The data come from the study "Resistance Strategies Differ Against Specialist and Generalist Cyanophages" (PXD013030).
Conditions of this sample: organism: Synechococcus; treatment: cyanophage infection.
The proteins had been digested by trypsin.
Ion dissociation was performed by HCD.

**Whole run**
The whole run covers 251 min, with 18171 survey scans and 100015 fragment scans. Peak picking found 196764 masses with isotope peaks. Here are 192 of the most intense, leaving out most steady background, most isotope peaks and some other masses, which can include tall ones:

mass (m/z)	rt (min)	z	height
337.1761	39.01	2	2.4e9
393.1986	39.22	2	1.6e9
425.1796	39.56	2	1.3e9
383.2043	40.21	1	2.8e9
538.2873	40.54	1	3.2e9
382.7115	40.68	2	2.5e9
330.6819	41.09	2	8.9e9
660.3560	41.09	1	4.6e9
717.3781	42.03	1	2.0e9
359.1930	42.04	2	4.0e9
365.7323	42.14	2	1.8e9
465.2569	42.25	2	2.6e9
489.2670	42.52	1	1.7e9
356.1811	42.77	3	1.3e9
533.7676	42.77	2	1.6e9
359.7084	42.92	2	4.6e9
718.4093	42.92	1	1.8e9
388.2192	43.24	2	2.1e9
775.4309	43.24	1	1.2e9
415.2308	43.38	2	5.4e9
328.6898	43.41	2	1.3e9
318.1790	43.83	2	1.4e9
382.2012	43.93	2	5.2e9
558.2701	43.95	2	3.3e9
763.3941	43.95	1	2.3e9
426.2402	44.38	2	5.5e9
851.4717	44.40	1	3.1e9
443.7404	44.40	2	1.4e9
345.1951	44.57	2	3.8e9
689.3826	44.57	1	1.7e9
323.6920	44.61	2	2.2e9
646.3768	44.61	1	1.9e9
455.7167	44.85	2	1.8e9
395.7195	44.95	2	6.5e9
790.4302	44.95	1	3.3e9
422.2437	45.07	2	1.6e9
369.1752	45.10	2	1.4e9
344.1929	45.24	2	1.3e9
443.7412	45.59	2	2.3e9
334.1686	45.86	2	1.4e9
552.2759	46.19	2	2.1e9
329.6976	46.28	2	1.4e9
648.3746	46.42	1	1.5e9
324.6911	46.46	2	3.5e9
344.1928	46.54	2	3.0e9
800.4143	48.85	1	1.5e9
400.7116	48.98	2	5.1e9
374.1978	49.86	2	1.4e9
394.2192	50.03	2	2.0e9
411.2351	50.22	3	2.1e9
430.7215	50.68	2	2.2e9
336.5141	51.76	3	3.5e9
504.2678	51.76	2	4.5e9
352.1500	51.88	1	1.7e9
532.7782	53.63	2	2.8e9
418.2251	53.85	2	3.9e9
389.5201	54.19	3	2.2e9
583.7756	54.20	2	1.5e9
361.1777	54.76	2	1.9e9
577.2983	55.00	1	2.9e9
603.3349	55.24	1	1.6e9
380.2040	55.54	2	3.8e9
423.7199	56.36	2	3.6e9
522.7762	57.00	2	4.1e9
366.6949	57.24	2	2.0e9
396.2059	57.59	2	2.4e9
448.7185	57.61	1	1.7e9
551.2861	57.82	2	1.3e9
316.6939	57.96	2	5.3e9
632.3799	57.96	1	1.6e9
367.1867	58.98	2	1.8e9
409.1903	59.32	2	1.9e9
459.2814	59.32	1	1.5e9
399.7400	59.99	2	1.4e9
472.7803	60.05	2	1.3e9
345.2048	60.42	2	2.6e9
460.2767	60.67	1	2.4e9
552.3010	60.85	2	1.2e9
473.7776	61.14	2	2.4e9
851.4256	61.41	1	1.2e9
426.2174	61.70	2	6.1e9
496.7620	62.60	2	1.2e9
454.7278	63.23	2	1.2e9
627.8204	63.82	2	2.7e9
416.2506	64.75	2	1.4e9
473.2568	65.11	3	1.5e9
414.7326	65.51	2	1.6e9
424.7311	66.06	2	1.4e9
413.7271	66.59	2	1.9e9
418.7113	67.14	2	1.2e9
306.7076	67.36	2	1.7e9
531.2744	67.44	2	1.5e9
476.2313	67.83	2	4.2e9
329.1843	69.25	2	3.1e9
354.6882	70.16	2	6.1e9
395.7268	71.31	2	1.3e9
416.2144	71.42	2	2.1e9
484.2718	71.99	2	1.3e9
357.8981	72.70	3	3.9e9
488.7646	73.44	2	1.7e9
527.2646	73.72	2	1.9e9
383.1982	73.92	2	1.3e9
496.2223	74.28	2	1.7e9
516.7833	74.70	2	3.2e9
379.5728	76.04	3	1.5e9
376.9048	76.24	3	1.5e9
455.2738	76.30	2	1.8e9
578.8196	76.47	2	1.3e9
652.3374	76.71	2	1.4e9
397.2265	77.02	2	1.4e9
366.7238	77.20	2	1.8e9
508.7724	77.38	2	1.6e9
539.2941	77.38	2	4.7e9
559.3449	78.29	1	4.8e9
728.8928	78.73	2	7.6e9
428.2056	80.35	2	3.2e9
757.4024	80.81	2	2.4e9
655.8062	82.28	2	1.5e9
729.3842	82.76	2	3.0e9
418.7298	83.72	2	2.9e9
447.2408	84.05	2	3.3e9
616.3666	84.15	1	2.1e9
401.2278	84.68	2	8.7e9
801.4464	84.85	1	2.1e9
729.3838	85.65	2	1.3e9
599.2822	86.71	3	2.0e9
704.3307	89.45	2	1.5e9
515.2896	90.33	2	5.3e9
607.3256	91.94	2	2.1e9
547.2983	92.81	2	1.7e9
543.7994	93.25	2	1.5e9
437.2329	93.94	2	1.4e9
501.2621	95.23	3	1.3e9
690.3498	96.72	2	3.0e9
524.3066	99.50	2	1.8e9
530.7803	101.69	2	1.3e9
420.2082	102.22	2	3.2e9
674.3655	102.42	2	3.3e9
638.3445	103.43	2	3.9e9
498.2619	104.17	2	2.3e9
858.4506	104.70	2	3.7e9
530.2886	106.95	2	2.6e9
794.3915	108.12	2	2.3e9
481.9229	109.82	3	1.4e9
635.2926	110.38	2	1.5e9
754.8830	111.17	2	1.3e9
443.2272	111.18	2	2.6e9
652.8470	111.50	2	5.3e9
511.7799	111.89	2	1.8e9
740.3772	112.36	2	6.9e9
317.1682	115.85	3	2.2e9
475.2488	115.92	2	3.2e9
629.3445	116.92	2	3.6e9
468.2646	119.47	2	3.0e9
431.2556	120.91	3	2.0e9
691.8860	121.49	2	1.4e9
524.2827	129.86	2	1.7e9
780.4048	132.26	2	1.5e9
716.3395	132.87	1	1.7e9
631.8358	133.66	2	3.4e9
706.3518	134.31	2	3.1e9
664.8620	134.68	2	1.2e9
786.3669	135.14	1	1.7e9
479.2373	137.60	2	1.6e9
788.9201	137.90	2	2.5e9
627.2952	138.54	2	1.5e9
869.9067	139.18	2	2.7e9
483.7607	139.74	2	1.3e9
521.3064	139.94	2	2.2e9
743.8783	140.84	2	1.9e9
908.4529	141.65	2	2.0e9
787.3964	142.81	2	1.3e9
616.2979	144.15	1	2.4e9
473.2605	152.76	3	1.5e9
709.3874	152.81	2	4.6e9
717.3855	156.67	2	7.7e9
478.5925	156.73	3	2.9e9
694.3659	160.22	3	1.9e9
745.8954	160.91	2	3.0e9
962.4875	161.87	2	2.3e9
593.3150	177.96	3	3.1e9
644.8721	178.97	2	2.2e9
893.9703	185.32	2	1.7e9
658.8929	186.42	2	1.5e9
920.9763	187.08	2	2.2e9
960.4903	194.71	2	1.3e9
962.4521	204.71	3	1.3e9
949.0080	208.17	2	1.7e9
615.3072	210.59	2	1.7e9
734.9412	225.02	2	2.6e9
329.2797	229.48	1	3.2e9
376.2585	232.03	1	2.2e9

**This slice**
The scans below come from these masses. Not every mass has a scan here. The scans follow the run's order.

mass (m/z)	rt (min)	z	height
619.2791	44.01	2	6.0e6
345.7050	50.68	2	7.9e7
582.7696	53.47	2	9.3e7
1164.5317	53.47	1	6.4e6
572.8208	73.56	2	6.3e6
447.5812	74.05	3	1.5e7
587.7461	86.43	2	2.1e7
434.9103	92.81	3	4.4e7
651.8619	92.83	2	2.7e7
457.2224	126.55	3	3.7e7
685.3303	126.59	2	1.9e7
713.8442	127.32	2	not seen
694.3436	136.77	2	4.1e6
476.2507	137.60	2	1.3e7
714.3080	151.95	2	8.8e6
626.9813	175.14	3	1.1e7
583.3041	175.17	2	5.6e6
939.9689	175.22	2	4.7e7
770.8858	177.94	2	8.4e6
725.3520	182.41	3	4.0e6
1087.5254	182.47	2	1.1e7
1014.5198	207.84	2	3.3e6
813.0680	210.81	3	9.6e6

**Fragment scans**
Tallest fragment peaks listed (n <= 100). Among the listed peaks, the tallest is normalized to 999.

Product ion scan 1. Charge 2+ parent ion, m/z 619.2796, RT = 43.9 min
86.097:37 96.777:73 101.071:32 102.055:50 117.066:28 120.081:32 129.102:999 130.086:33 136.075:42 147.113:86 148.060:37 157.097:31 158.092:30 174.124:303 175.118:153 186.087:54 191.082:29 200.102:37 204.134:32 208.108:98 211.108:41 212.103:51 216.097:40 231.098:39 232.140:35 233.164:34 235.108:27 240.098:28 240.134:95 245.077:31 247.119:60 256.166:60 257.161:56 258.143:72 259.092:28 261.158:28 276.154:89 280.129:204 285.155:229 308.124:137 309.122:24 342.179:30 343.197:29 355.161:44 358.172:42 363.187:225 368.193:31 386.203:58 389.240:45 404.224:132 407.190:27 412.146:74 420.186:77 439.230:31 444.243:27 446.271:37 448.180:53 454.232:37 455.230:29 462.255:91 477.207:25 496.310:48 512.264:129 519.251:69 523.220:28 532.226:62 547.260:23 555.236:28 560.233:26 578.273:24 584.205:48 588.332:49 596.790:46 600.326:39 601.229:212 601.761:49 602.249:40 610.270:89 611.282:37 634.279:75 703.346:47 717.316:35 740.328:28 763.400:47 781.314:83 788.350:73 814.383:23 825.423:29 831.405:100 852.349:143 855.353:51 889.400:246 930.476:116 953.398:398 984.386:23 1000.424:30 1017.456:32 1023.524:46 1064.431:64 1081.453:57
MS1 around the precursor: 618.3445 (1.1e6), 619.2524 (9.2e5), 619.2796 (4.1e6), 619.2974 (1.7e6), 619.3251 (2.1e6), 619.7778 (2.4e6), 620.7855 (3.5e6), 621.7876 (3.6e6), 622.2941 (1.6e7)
Peptide candidates:
1. [Carbamidomethyl]-VQTAM[Oxidation]DDGATR - fairly high, 90%
Matched peaks:
y1 175.118
y4 404.224
y5 519.251
y6 634.279
y7 781.314
y8 852.349
y9 953.398
y9++ 477.207
y10 1081.453
b1 157.097
b2 285.155
b3 386.203
y1-NH3 158.092
y7-CH4SO 717.316
y8-CH4SO 788.350
y9-CH4SO 889.400
y10-CH4SO 1017.456
y10-NH3 1064.431
y10-H2O++ 532.226
b3-H2O 368.193
b4-H2O 439.230
a1 129.102
a2 257.161
precursor-H2O++ 610.270
imm Q 101.071

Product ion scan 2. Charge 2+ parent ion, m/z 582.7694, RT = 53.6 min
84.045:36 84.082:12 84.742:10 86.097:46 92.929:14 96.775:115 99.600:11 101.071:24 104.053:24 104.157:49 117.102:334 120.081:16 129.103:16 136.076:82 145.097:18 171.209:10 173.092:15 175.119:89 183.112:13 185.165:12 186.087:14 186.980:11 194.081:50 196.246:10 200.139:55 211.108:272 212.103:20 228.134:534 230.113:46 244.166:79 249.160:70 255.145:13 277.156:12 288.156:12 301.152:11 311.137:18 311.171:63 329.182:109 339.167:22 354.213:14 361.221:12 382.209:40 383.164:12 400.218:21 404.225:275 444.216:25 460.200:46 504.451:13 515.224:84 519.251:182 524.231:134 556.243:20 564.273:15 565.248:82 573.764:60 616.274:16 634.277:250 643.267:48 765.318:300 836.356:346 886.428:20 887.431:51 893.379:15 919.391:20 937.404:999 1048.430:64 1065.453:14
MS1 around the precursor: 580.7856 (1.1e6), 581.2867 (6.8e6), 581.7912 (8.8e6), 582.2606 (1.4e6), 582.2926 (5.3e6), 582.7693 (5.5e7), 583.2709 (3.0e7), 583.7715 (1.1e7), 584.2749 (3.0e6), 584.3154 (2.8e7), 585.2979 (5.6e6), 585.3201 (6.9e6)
Against scan 1, this peptide measures about 73.02 Da lighter. The peaks in common include that scan's y1, y4, y5 and y6.
Peptide candidates:
1. VQTAMDDGATR - high, 99%
Matched peaks:
y1 175.119
y4 404.225
y5 519.251
y6 634.277
y7 765.318
y7++ 383.164
y8 836.356
y9 937.404
y10 1065.453
b2 228.134
b3 329.182
b4 400.218
y6-H2O 616.274
y9-H2O 919.391
y9-H2O++ 460.200
y10-NH3 1048.430
y10-H2O++ 524.231
b2-NH3 211.108
b3-H2O 311.171
b4-H2O 382.209
a2 200.139
precursor-H2O++ 573.764
int(TA-CO) 145.097
int(TA) 173.092
int(QT-H2O) 212.103
int(QT) 230.113
int(QTA) 301.152
imm Q-NH3 84.045
imm Q 101.071
imm M 104.053

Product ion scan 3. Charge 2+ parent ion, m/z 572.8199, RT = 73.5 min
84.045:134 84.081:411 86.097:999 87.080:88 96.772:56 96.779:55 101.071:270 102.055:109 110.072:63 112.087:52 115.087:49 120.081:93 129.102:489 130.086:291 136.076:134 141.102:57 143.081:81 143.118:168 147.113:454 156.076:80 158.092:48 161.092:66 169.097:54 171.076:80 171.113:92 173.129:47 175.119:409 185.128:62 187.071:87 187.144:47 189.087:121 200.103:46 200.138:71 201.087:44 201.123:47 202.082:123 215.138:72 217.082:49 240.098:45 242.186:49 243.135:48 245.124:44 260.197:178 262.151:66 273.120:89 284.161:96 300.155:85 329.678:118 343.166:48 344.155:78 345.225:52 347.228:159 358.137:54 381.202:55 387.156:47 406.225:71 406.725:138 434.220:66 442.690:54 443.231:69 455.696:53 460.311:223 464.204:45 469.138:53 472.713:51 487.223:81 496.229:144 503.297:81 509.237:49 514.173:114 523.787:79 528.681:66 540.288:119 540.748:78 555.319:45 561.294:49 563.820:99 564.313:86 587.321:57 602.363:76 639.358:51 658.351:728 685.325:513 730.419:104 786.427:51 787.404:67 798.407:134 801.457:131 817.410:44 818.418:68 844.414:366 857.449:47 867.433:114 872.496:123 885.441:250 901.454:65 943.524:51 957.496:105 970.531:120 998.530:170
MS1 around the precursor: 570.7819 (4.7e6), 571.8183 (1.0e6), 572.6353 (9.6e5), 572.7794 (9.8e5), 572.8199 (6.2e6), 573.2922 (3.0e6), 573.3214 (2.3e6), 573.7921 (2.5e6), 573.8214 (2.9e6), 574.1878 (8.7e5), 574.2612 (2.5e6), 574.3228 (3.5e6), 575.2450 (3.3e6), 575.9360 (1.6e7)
Peptide candidates:
1. [Carbamidomethyl]-LRNEDISLK - medium, 75%
Matched peaks:
y1 147.113
y2 260.197
y3 347.228
y4 460.311
y7 818.418
b1 171.113
b5 685.325
b5++ 343.166
b6 798.407
b7 885.441
b8 998.530
y1-H2O 129.102
y1-NH3 130.086
y2-H2O 242.186
y8-NH3 957.496
b7-H2O 867.433
b7-H2O++ 434.220
a1 143.118
a7 857.449
a8 970.531
imm E-H2O 84.045
imm K-NH3 84.081
imm L/I 86.097
imm E 102.055
imm R-NH3 112.087

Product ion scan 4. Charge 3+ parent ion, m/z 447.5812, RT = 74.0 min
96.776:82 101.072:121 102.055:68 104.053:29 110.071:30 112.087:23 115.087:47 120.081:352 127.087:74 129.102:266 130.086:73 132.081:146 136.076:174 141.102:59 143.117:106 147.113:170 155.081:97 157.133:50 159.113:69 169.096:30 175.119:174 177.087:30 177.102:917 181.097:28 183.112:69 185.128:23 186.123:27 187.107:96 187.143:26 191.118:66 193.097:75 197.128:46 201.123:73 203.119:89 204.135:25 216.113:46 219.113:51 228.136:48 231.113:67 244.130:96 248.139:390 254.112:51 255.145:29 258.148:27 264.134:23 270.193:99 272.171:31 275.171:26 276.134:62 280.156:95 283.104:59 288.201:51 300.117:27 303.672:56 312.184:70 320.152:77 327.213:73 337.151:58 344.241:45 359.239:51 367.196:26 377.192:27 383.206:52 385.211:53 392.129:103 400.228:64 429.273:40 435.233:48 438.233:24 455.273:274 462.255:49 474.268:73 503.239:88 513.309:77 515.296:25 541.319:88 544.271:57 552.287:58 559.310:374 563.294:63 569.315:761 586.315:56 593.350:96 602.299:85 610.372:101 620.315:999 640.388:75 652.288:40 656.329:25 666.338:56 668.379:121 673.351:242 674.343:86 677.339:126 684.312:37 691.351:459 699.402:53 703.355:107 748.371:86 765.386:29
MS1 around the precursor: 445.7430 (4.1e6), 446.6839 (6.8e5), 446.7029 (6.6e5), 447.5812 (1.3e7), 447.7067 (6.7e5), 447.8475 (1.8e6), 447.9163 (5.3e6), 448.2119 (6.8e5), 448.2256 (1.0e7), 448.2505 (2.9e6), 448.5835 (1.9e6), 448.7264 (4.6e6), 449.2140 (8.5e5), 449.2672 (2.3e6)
Peptide candidates:
1. RIGQNVNPS[Formyl]SIK - low, 45%
2. RIGQNVNPSS[Formyl]IK - low, 45%
Matched peaks under the best match:
y1 147.113
y4 462.255
y5 559.310
y5++ 280.156
y6 673.351
b2 270.193
b3 327.213
b4 455.273
b4++ 228.136
b5 569.315
b6 668.379
y1-H2O 129.102
y1-NH3 130.086
y6-NH3 656.329
b2-NH3++ 127.087
b5-NH3 552.287
b7-NH3 765.386
b7-NH3++ 383.206
a5 541.319
a6 640.388
int(PS[Formyl]S) 300.117
imm Q 101.072
imm R-NH3 112.087

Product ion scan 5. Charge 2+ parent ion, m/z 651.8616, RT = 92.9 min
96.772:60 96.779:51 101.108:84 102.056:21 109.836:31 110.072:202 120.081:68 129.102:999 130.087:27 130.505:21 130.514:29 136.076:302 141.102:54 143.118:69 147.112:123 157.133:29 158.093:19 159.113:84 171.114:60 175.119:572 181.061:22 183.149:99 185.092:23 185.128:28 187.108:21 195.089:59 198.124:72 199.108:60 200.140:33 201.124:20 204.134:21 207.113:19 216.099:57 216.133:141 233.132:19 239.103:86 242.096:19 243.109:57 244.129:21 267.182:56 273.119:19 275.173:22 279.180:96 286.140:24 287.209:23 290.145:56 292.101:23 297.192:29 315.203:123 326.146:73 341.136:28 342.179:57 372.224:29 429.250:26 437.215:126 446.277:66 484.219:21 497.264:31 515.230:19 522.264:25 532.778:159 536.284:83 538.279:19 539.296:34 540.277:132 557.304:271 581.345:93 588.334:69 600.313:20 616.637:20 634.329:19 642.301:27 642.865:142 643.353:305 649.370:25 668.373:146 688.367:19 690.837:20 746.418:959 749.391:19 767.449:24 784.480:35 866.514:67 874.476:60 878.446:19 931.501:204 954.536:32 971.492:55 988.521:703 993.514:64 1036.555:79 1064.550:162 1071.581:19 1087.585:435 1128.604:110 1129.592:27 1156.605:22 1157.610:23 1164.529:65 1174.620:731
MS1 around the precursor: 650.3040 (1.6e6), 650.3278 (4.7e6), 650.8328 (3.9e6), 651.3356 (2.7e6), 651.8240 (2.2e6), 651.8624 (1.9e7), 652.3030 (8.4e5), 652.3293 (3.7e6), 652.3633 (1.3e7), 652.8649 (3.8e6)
Peptide candidates:
1. KSVGGQPIVFDR - high, 99%
Matched peaks:
y1 175.119
y2 290.145
y3 437.215
y4 536.284
y5 649.370
y6 746.418
y7 874.476
y8 931.501
y9 988.521
y10 1087.585
y11 1174.620
b2 216.133
b3 315.203
b4 372.224
b5 429.250
b6 557.304
b8 767.449
b9 866.514
b11 1128.604
y1-NH3 158.093
y2-NH3 273.119
y9-NH3 971.492
y11-H2O 1156.605
b2-H2O 198.124
b2-NH3 199.108
b3-H2O 297.192
b6-H2O 539.296
b6-NH3 540.277
a1 101.108
a3 287.209
precursor-NH3++ 643.353
int(SV-CO) 159.113
int(SV) 187.108
int(GGQ) 243.109
int(SVG) 244.129
int(VGGQ) 342.179
imm F 120.081
y11-H2O isotope 1157.610

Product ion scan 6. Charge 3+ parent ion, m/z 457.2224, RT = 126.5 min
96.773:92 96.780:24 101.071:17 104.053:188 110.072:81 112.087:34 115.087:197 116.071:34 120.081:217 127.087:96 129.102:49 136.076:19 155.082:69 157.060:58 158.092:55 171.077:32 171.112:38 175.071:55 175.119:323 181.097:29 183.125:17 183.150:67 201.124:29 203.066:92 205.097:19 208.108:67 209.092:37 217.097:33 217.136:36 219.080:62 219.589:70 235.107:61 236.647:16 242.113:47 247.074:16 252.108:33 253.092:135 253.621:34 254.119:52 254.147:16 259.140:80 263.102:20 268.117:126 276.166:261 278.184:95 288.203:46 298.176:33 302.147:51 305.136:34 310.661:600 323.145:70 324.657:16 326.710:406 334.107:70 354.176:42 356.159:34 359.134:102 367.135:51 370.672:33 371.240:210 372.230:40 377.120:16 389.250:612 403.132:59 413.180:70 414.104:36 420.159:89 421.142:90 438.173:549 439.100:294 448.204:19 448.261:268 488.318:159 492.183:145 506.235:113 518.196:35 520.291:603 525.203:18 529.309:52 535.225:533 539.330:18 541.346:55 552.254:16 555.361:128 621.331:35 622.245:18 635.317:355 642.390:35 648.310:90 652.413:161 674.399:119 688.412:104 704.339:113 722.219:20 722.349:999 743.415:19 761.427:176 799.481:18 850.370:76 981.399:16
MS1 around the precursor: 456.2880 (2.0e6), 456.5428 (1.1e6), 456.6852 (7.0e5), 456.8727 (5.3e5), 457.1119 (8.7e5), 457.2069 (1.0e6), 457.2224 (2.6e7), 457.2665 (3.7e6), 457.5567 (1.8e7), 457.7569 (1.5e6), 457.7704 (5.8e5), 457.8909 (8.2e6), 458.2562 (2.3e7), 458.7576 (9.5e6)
Peptide candidates:
1. ANHDPISDMLTR - high, 99%
Matched peaks:
y1 175.119
y2 276.166
y3 389.250
y4 520.291
y5 635.317
y6 722.349
b3 323.145
b4 438.173
b4++ 219.589
b5 535.225
b5++ 268.117
b6 648.310
b6++ 324.657
b8 850.370
y2-NH3 259.140
y3-H2O 371.240
y6-H2O 704.339
b3-H2O 305.136
b4-H2O 420.159
b4-NH3 421.142
b5-NH3 518.196
a2 158.092
int(SD-CO) 175.071
int(IS) 201.124
int(SD) 203.066
int(DM-CO) 219.080
int(DM) 247.074
int(NH) 252.108
int(HD) 253.092
int(PIS) 298.176
int(SDM) 334.107
int(NHD) 367.135
imm M 104.053
imm H 110.072
imm R-NH3 112.087

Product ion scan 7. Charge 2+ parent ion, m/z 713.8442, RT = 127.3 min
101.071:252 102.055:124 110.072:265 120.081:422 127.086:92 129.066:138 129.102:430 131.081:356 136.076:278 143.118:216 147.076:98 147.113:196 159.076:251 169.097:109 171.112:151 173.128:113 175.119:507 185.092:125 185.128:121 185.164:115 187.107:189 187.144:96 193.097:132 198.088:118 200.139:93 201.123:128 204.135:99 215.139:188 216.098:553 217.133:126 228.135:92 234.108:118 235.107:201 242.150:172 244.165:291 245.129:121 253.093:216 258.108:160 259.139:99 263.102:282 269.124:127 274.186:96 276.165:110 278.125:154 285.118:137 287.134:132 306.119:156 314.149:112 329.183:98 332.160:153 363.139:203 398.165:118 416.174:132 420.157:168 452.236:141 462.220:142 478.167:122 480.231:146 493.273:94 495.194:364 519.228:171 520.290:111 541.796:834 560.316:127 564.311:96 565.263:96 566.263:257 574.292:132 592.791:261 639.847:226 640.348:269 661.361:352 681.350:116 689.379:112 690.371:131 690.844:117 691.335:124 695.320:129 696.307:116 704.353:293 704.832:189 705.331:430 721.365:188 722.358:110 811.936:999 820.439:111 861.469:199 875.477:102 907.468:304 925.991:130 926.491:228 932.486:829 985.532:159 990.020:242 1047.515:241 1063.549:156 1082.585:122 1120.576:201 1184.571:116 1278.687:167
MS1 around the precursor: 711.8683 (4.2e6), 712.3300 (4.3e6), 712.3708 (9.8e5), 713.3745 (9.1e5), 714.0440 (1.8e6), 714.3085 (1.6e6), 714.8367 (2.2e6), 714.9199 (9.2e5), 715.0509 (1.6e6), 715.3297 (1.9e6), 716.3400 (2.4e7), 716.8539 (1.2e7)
Against scan 6, this peptide measures about 57.03 Da heavier. The peaks in common include that scan's y1, y2 and y4. Shifted by that mass: scan 6's b4 to 495.194, b6 to 705.331.
Peptide candidates:
1. [Carbamidomethyl]-ANHDPISDMLTR - fairly high, 85%
Matched peaks:
y1 175.119
y2 276.165
y4 520.290
y8 932.486
y9 1047.515
y10 1184.571
y10++ 592.791
b1 129.066
b4 495.194
b6 705.331
y2-NH3 259.139
b3-NH3 363.139
b4-NH3 478.167
a1 101.071
precursor-H2O++ 704.832
imm H 110.072

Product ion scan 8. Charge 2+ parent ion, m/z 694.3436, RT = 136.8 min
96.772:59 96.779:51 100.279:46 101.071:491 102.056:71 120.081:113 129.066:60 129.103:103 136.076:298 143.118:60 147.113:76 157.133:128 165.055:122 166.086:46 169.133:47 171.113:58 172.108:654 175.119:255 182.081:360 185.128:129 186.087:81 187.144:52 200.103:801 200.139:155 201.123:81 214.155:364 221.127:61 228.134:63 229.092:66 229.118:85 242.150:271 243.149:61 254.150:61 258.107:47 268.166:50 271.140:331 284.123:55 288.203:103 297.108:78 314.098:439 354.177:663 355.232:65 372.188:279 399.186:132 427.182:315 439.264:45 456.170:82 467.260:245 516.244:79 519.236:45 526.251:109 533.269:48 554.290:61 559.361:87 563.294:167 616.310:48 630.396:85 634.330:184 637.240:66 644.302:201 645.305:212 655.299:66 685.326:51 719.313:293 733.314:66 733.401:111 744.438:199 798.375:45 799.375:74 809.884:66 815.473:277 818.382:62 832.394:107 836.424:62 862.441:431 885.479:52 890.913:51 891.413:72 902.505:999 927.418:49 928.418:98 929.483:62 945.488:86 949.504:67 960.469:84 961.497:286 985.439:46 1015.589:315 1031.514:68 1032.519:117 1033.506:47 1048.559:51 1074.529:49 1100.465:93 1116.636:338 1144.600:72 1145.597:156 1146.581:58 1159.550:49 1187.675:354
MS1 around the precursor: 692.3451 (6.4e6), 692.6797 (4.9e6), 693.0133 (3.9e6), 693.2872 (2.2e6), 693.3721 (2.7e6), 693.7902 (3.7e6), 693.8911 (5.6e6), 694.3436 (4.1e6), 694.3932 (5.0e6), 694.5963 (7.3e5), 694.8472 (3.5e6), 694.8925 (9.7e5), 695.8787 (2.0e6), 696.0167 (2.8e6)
Peptide candidates:
1. [Delta:H(2)C(2)]-DGDLVEVAPGYAR - fairly high, 85%
Matched peaks:
y1 175.119
y5 563.294
y6 634.330
y7 733.401
y8 862.441
b3 314.098
b4 427.182
b5 526.251
b6 655.299
a4 399.186
imm E 102.056
imm Y 136.076

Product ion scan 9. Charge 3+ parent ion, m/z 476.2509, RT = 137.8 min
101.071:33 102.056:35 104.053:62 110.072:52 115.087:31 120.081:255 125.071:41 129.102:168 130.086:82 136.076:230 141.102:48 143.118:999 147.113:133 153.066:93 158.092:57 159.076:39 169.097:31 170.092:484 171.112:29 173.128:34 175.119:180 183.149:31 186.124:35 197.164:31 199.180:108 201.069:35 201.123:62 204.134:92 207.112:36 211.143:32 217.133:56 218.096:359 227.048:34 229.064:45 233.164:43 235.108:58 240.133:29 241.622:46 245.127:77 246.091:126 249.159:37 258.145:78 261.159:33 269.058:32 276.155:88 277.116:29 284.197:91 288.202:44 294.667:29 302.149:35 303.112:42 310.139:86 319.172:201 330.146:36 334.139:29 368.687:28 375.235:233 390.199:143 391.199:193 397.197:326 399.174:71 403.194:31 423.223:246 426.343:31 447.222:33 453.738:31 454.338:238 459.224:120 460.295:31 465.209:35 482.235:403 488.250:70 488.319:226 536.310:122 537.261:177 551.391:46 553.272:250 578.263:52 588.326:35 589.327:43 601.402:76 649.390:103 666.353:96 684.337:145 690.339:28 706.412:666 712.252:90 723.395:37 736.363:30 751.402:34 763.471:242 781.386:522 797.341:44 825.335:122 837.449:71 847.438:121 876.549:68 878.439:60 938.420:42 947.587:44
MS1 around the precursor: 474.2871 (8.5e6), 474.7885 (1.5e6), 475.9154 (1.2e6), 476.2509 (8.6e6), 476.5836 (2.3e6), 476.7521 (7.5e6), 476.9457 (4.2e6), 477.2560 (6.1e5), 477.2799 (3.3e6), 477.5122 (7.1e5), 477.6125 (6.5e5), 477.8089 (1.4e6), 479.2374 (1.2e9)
Peptide candidates:
1. SDAHEDGLLISLR via the M+1 peak - fairly high, 90%
Matched peaks:
y1 175.119
y2 288.202
y3 375.235
y4 488.319
y5 601.402
b7 712.252
b8 825.335
b9 938.420
y1-NH3 158.092
a8 797.341
imm E 102.056
imm H 110.072

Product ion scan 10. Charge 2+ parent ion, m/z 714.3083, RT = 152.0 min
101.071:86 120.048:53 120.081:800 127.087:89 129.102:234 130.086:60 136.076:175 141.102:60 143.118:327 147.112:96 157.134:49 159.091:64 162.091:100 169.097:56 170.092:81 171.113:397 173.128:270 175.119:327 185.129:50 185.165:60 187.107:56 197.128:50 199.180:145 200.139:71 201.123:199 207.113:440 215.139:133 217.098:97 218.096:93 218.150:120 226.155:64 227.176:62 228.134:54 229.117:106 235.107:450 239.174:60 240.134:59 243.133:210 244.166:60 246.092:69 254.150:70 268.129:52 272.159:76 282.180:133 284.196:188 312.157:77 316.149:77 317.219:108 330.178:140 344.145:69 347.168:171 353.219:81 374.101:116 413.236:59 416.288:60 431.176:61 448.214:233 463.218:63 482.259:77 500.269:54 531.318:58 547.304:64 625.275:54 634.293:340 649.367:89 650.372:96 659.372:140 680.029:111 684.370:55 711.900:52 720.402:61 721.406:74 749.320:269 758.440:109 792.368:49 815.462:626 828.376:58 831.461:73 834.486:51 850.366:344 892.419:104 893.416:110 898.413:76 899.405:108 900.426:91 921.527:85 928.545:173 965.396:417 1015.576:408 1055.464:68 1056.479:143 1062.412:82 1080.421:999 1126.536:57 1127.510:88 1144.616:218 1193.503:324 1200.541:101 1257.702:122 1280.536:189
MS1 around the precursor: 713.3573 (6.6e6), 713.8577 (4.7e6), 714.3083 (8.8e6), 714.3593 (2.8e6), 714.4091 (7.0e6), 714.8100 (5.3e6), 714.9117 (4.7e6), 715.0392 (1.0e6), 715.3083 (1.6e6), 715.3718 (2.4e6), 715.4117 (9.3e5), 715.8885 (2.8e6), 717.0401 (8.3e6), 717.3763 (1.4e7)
Peptide candidates:
1. FSIDDTDWTGDR - high, 99%
Matched peaks:
y1 175.119
y3 347.168
y4 448.214
y5 634.293
y6 749.320
y7 850.366
y8 965.396
y9 1080.421
y10 1193.503
y11 1280.536
b2 235.107
b4 463.218
y9-H2O 1062.412
b2-H2O 217.098
b3-H2O 330.178
a2 207.113
int(SID) 316.149
int(IDD) 344.145
int(SIDD) 431.176
imm F 120.081
imm W 159.091

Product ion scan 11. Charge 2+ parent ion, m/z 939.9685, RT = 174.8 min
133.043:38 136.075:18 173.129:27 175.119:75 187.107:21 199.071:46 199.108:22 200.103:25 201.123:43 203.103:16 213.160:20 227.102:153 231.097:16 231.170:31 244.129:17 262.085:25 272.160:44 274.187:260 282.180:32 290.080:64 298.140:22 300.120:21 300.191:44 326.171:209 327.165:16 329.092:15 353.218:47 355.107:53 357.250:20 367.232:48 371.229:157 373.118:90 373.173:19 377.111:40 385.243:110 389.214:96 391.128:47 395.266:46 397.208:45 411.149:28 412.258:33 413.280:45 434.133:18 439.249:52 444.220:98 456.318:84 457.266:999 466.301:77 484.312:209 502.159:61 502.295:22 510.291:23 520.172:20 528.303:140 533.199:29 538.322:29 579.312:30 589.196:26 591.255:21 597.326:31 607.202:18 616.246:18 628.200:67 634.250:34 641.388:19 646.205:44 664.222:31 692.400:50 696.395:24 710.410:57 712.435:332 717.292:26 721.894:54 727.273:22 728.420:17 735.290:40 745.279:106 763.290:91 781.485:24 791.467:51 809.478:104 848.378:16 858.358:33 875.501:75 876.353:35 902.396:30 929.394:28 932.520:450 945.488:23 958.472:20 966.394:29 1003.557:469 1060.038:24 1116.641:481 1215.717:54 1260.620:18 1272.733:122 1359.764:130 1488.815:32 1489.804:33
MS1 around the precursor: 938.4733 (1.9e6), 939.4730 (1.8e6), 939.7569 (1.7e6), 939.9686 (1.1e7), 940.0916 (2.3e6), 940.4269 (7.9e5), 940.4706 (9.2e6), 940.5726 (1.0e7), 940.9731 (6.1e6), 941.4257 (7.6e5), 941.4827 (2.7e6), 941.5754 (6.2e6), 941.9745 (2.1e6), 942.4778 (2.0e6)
Peptide candidates:
1. ETC[Carbamidomethyl]ESGVIAGYPLIDVR - high, 99%
Matched peaks:
y1 175.119
y2 274.187
y3 389.214
y4 502.295
y6 712.435
y7 875.501
y8 932.520
y9 1003.557
y10 1116.641
y11 1215.717
y12 1272.733
y13 1359.764
y14 1488.815
b2 231.097
b3 391.128
b4 520.172
b5 607.202
b6 664.222
b7 763.290
b3-H2O 373.118
b4-H2O 502.159
b5-H2O 589.196
b7-H2O 745.279
b8-H2O 858.358
a2 203.103
int(VI) 213.160
int(SGV) 244.129
int(TC[Carbamidomethyl]) 262.085
int(C[Carbamidomethyl]E) 290.080
int(ESGV) 373.173
int(C[Carbamidomethyl]ES) 377.111
int(C[Carbamidomethyl]ESG) 434.133
int(PLIDV) 538.322
imm C(cam) 133.043
imm Y 136.075

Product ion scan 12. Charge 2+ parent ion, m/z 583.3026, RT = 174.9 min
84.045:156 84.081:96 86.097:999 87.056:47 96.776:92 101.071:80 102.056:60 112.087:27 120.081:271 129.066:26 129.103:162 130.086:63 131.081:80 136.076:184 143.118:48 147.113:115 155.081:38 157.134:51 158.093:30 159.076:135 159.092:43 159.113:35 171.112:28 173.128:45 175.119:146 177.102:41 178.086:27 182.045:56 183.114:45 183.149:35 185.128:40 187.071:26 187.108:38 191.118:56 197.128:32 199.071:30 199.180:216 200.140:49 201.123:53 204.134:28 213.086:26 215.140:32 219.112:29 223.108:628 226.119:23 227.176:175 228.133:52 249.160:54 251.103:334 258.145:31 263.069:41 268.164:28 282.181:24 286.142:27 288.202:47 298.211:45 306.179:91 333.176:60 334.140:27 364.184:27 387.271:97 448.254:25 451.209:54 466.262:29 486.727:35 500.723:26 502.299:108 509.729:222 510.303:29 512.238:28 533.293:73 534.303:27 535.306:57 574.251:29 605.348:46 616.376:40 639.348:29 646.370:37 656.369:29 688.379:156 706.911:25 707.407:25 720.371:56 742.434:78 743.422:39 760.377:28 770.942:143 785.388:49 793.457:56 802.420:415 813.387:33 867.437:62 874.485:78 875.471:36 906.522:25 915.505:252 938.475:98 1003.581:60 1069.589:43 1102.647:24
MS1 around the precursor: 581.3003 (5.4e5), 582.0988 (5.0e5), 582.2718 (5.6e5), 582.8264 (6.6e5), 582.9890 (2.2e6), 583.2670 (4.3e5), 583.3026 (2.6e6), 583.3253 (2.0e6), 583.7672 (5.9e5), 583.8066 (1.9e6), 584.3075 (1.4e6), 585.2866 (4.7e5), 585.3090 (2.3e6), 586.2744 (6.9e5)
Peptide candidates:
1. SYINWDVLR - high, 99%
Matched peaks:
y1 175.119
y2 288.202
y3 387.271
y4 502.299
y5 688.379
y6 802.420
y7 915.505
b2 251.103
b3 364.184
y1-NH3 158.093
y6-NH3 785.388
a2 223.108
int(IN-CO) 200.140
int(IN) 228.133
imm L/I 86.097
imm N 87.056
imm R-NH3 112.087
imm Y 136.076
imm W 159.092

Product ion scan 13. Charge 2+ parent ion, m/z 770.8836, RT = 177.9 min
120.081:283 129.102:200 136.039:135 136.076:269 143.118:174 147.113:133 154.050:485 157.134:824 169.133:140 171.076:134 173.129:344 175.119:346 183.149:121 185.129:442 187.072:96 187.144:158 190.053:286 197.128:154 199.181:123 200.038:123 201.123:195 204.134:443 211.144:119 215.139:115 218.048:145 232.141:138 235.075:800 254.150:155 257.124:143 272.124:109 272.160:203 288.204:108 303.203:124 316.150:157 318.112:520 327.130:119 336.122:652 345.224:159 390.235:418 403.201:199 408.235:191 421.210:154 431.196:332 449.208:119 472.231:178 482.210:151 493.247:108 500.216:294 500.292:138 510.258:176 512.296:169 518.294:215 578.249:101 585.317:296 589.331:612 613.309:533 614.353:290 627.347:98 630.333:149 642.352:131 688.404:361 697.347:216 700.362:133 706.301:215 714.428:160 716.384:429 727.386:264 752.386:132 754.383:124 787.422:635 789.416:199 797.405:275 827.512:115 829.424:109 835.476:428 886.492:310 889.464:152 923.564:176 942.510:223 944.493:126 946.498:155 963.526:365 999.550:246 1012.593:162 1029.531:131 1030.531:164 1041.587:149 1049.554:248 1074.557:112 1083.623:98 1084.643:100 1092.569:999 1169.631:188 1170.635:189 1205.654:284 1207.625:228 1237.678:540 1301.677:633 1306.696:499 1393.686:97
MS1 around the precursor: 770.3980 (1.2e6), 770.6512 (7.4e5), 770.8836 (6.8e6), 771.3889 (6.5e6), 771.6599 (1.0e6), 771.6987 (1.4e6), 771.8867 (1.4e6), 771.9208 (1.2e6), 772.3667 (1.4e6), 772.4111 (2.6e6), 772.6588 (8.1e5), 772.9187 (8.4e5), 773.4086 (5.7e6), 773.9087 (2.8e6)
Peptide candidates:
1. SM[Oxidation]TIEQFVAQSVGK - fairly high, 90%
Matched peaks:
y1 147.113
y2 204.134
y3 303.203
y4 390.235
y5 518.294
y6 589.331
y7 688.404
y8 835.476
y9 963.526
y10 1092.569
y11 1205.654
y12 1306.696
b2 235.075
b3 336.122
b4 449.208
b5 578.249
b6 706.301
y1-H2O 129.102
y9-NH3 946.498
y10-H2O 1074.557
b2-CH4SO 171.076
b3-CH4SO 272.124
b3-H2O 318.112
b4-H2O 431.196
a4 421.210
imm F 120.081

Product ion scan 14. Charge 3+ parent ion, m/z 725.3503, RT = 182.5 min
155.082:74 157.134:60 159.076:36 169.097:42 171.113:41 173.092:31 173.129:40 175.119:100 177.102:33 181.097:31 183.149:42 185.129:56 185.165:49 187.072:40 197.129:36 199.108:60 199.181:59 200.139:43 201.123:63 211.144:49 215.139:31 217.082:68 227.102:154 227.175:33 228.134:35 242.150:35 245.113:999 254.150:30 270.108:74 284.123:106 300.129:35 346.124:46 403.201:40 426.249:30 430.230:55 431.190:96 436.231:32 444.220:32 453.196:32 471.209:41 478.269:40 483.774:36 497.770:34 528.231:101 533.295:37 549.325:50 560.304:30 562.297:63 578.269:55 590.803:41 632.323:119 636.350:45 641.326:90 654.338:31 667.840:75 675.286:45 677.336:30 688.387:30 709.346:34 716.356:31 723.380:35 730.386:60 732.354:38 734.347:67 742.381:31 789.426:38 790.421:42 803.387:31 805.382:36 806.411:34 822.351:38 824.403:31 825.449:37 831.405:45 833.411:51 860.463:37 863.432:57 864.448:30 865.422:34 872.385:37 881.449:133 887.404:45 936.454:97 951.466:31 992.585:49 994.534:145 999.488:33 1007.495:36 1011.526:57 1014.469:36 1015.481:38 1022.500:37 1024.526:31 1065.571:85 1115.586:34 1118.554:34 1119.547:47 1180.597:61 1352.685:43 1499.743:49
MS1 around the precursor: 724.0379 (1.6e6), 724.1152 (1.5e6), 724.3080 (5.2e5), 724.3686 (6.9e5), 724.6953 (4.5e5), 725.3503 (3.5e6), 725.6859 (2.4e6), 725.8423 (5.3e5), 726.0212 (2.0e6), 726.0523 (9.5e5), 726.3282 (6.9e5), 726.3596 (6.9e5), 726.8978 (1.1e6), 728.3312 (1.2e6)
Peptide candidates:
1. ALNHLSSTGLADTAFFGPEPE - high, 99%
Matched peaks:
y2 245.113
y4 471.209
y5 528.231
b2 185.129
b4 436.231
b6 636.350
b7 723.380
b9 881.449
b10 994.534
b10++ 497.770
b11 1065.571
b12 1180.597
b12++ 590.803
b13++ 641.326
b14 1352.685
b15 1499.743
y2-H2O 227.102
y4-H2O 453.196
b8-H2O 806.411
b9-H2O 863.432
b13-H2O++ 632.323
b14-H2O++ 667.840
a2 157.134
int(GP) 155.082
int(TG) 159.076
int(GL) 171.113
int(TA) 173.092
int(LS-CO) 173.129
int(AD) 187.072
int(LN-CO) 200.139
int(LS) 201.123
int(DT) 217.082
int(LN) 228.134
int(GLA) 242.150
int(GPE) 284.123
int(FGPE) 431.190

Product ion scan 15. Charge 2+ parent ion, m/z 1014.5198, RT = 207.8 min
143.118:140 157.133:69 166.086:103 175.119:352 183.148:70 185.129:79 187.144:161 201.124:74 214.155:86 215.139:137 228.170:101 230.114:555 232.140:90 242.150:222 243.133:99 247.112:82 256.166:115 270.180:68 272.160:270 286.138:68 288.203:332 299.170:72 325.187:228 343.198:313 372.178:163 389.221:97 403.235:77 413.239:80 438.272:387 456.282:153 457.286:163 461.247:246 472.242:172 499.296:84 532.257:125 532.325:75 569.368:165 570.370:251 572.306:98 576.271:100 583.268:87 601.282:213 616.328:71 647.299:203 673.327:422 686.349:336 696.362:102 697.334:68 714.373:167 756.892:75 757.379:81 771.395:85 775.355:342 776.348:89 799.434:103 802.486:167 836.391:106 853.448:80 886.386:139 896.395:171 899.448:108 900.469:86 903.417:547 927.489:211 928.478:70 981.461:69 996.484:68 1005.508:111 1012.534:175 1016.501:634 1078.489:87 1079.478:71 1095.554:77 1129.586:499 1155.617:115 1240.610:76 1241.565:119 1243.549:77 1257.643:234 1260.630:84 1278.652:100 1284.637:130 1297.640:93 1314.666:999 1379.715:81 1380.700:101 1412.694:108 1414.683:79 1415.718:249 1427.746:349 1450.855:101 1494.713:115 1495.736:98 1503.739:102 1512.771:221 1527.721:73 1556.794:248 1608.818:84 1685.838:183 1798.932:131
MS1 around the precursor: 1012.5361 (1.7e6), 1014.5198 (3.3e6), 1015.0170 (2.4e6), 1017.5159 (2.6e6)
Peptide candidates:
1. TQLEELGQLLQQDEDLR - high, 99%
Matched peaks:
y1 175.119
y2 288.203
y3 403.235
y5 647.299
y6 775.355
y7 903.417
y8 1016.501
y9 1129.586
y10 1257.643
y11 1314.666
y12 1427.746
y13 1556.794
y14 1685.838
y15 1798.932
b2 230.114
b3 343.198
b4 472.242
b5 601.282
b6 714.373
b7 771.395
b8 899.448
b9 1012.534
y7-NH3 886.386
y10-NH3 1240.610
y11-NH3 1297.640
b3-H2O 325.187
b5-H2O 583.268
b6-H2O 696.362
b6-NH3 697.334
precursor-H2O++ 1005.508
int(QL-CO) 214.155
int(LE-CO) 215.139
int(QL) 242.150
int(LE) 243.133
int(LGQ) 299.170
int(LEE) 372.178

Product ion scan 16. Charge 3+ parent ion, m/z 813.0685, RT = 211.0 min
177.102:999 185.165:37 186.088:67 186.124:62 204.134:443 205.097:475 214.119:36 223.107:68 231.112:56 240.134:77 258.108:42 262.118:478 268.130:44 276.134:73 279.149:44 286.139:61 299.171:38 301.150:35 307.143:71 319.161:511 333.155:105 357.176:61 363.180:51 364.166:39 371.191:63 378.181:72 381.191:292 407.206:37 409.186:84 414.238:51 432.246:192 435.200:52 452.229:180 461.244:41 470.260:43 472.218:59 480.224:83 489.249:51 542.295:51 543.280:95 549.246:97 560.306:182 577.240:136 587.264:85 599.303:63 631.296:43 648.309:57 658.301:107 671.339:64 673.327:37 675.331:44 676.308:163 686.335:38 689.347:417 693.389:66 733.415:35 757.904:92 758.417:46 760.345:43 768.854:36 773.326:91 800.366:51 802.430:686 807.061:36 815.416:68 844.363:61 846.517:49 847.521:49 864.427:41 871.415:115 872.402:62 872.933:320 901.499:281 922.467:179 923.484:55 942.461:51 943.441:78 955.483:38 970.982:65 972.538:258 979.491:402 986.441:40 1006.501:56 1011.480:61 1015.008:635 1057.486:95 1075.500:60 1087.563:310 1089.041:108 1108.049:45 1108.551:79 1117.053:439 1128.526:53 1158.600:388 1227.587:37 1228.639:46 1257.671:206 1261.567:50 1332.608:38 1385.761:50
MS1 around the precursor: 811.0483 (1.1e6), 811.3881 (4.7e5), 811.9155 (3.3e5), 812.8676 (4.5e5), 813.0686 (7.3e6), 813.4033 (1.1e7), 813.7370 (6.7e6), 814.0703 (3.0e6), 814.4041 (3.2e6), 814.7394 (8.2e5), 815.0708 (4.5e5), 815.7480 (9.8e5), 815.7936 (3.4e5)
Peptide candidates:
1. GFGFANVDDEKVADAVIEQLN[Deamidated]GK - high, 99%
Matched peaks:
y2 204.134
y3 319.161
y4 432.246
y5 560.306
y6 689.347
y7 802.430
y8 901.499
y9 972.538
y10 1087.563
y11 1158.600
y12 1257.671
y13 1385.761
y13++ 693.389
y14++ 757.904
y15++ 815.416
y16++ 872.933
y17++ 922.467
y18++ 979.491
y19++ 1015.008
y21++ 1117.053
b2 205.097
b3 262.118
b4 409.186
b5 480.224
b15++ 768.854
y2-H2O 186.124
y3-H2O 301.150
y5-NH3 543.280
y6-H2O 671.339
y16-NH3++ 864.427
y18-NH3++ 970.982
y19-NH3++ 1006.501
y21-H2O++ 1108.049
b6-NH3 577.240
b7-H2O 675.331
b7-NH3 676.308
b12-H2O++ 631.296
b15-NH3++ 760.345
a2 177.102
a4 381.191
a5 452.229
precursor-H2O+++ 807.061
int(AN) 186.088
int(NV) 214.119
int(EQ) 258.108
int(GFA) 276.134
int(VAD) 286.139
int(FAN) 333.155
int(QLN[Deamidated]) 357.176
int(IEQ) 371.191
int(VIEQ) 470.260
y21-H2O++ isotope 1108.551

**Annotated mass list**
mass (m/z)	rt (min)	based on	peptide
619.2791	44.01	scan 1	[Carbamidomethyl]-VQTAM[Oxidation]DDGATR
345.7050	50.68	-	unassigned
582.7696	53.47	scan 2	VQTAMDDGATR
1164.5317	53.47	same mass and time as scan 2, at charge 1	VQTAMDDGATR
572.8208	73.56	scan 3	[Carbamidomethyl]-LRNEDISLK (uncertain)
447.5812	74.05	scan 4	RIGQNVNPS[Formyl]SIK (site uncertain)
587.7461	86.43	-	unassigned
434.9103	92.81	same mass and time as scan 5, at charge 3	KSVGGQPIVFDR
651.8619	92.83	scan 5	KSVGGQPIVFDR
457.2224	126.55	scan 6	ANHDPISDMLTR
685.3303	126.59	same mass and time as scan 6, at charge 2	ANHDPISDMLTR
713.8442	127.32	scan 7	[Carbamidomethyl]-ANHDPISDMLTR
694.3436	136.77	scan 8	[Delta:H(2)C(2)]-DGDLVEVAPGYAR
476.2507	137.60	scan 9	SDAHEDGLLISLR via the M+1 peak
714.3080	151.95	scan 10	FSIDDTDWTGDR
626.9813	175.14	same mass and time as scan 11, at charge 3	ETC[Carbamidomethyl]ESGVIAGYPLIDVR
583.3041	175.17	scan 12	SYINWDVLR
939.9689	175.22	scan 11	ETC[Carbamidomethyl]ESGVIAGYPLIDVR
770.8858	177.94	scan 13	SM[Oxidation]TIEQFVAQSVGK
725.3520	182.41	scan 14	ALNHLSSTGLADTAFFGPEPE
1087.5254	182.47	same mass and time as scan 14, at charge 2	ALNHLSSTGLADTAFFGPEPE
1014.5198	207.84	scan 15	TQLEELGQLLQQDEDLR
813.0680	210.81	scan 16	GFGFANVDDEKVADAVIEQLN[Deamidated]GK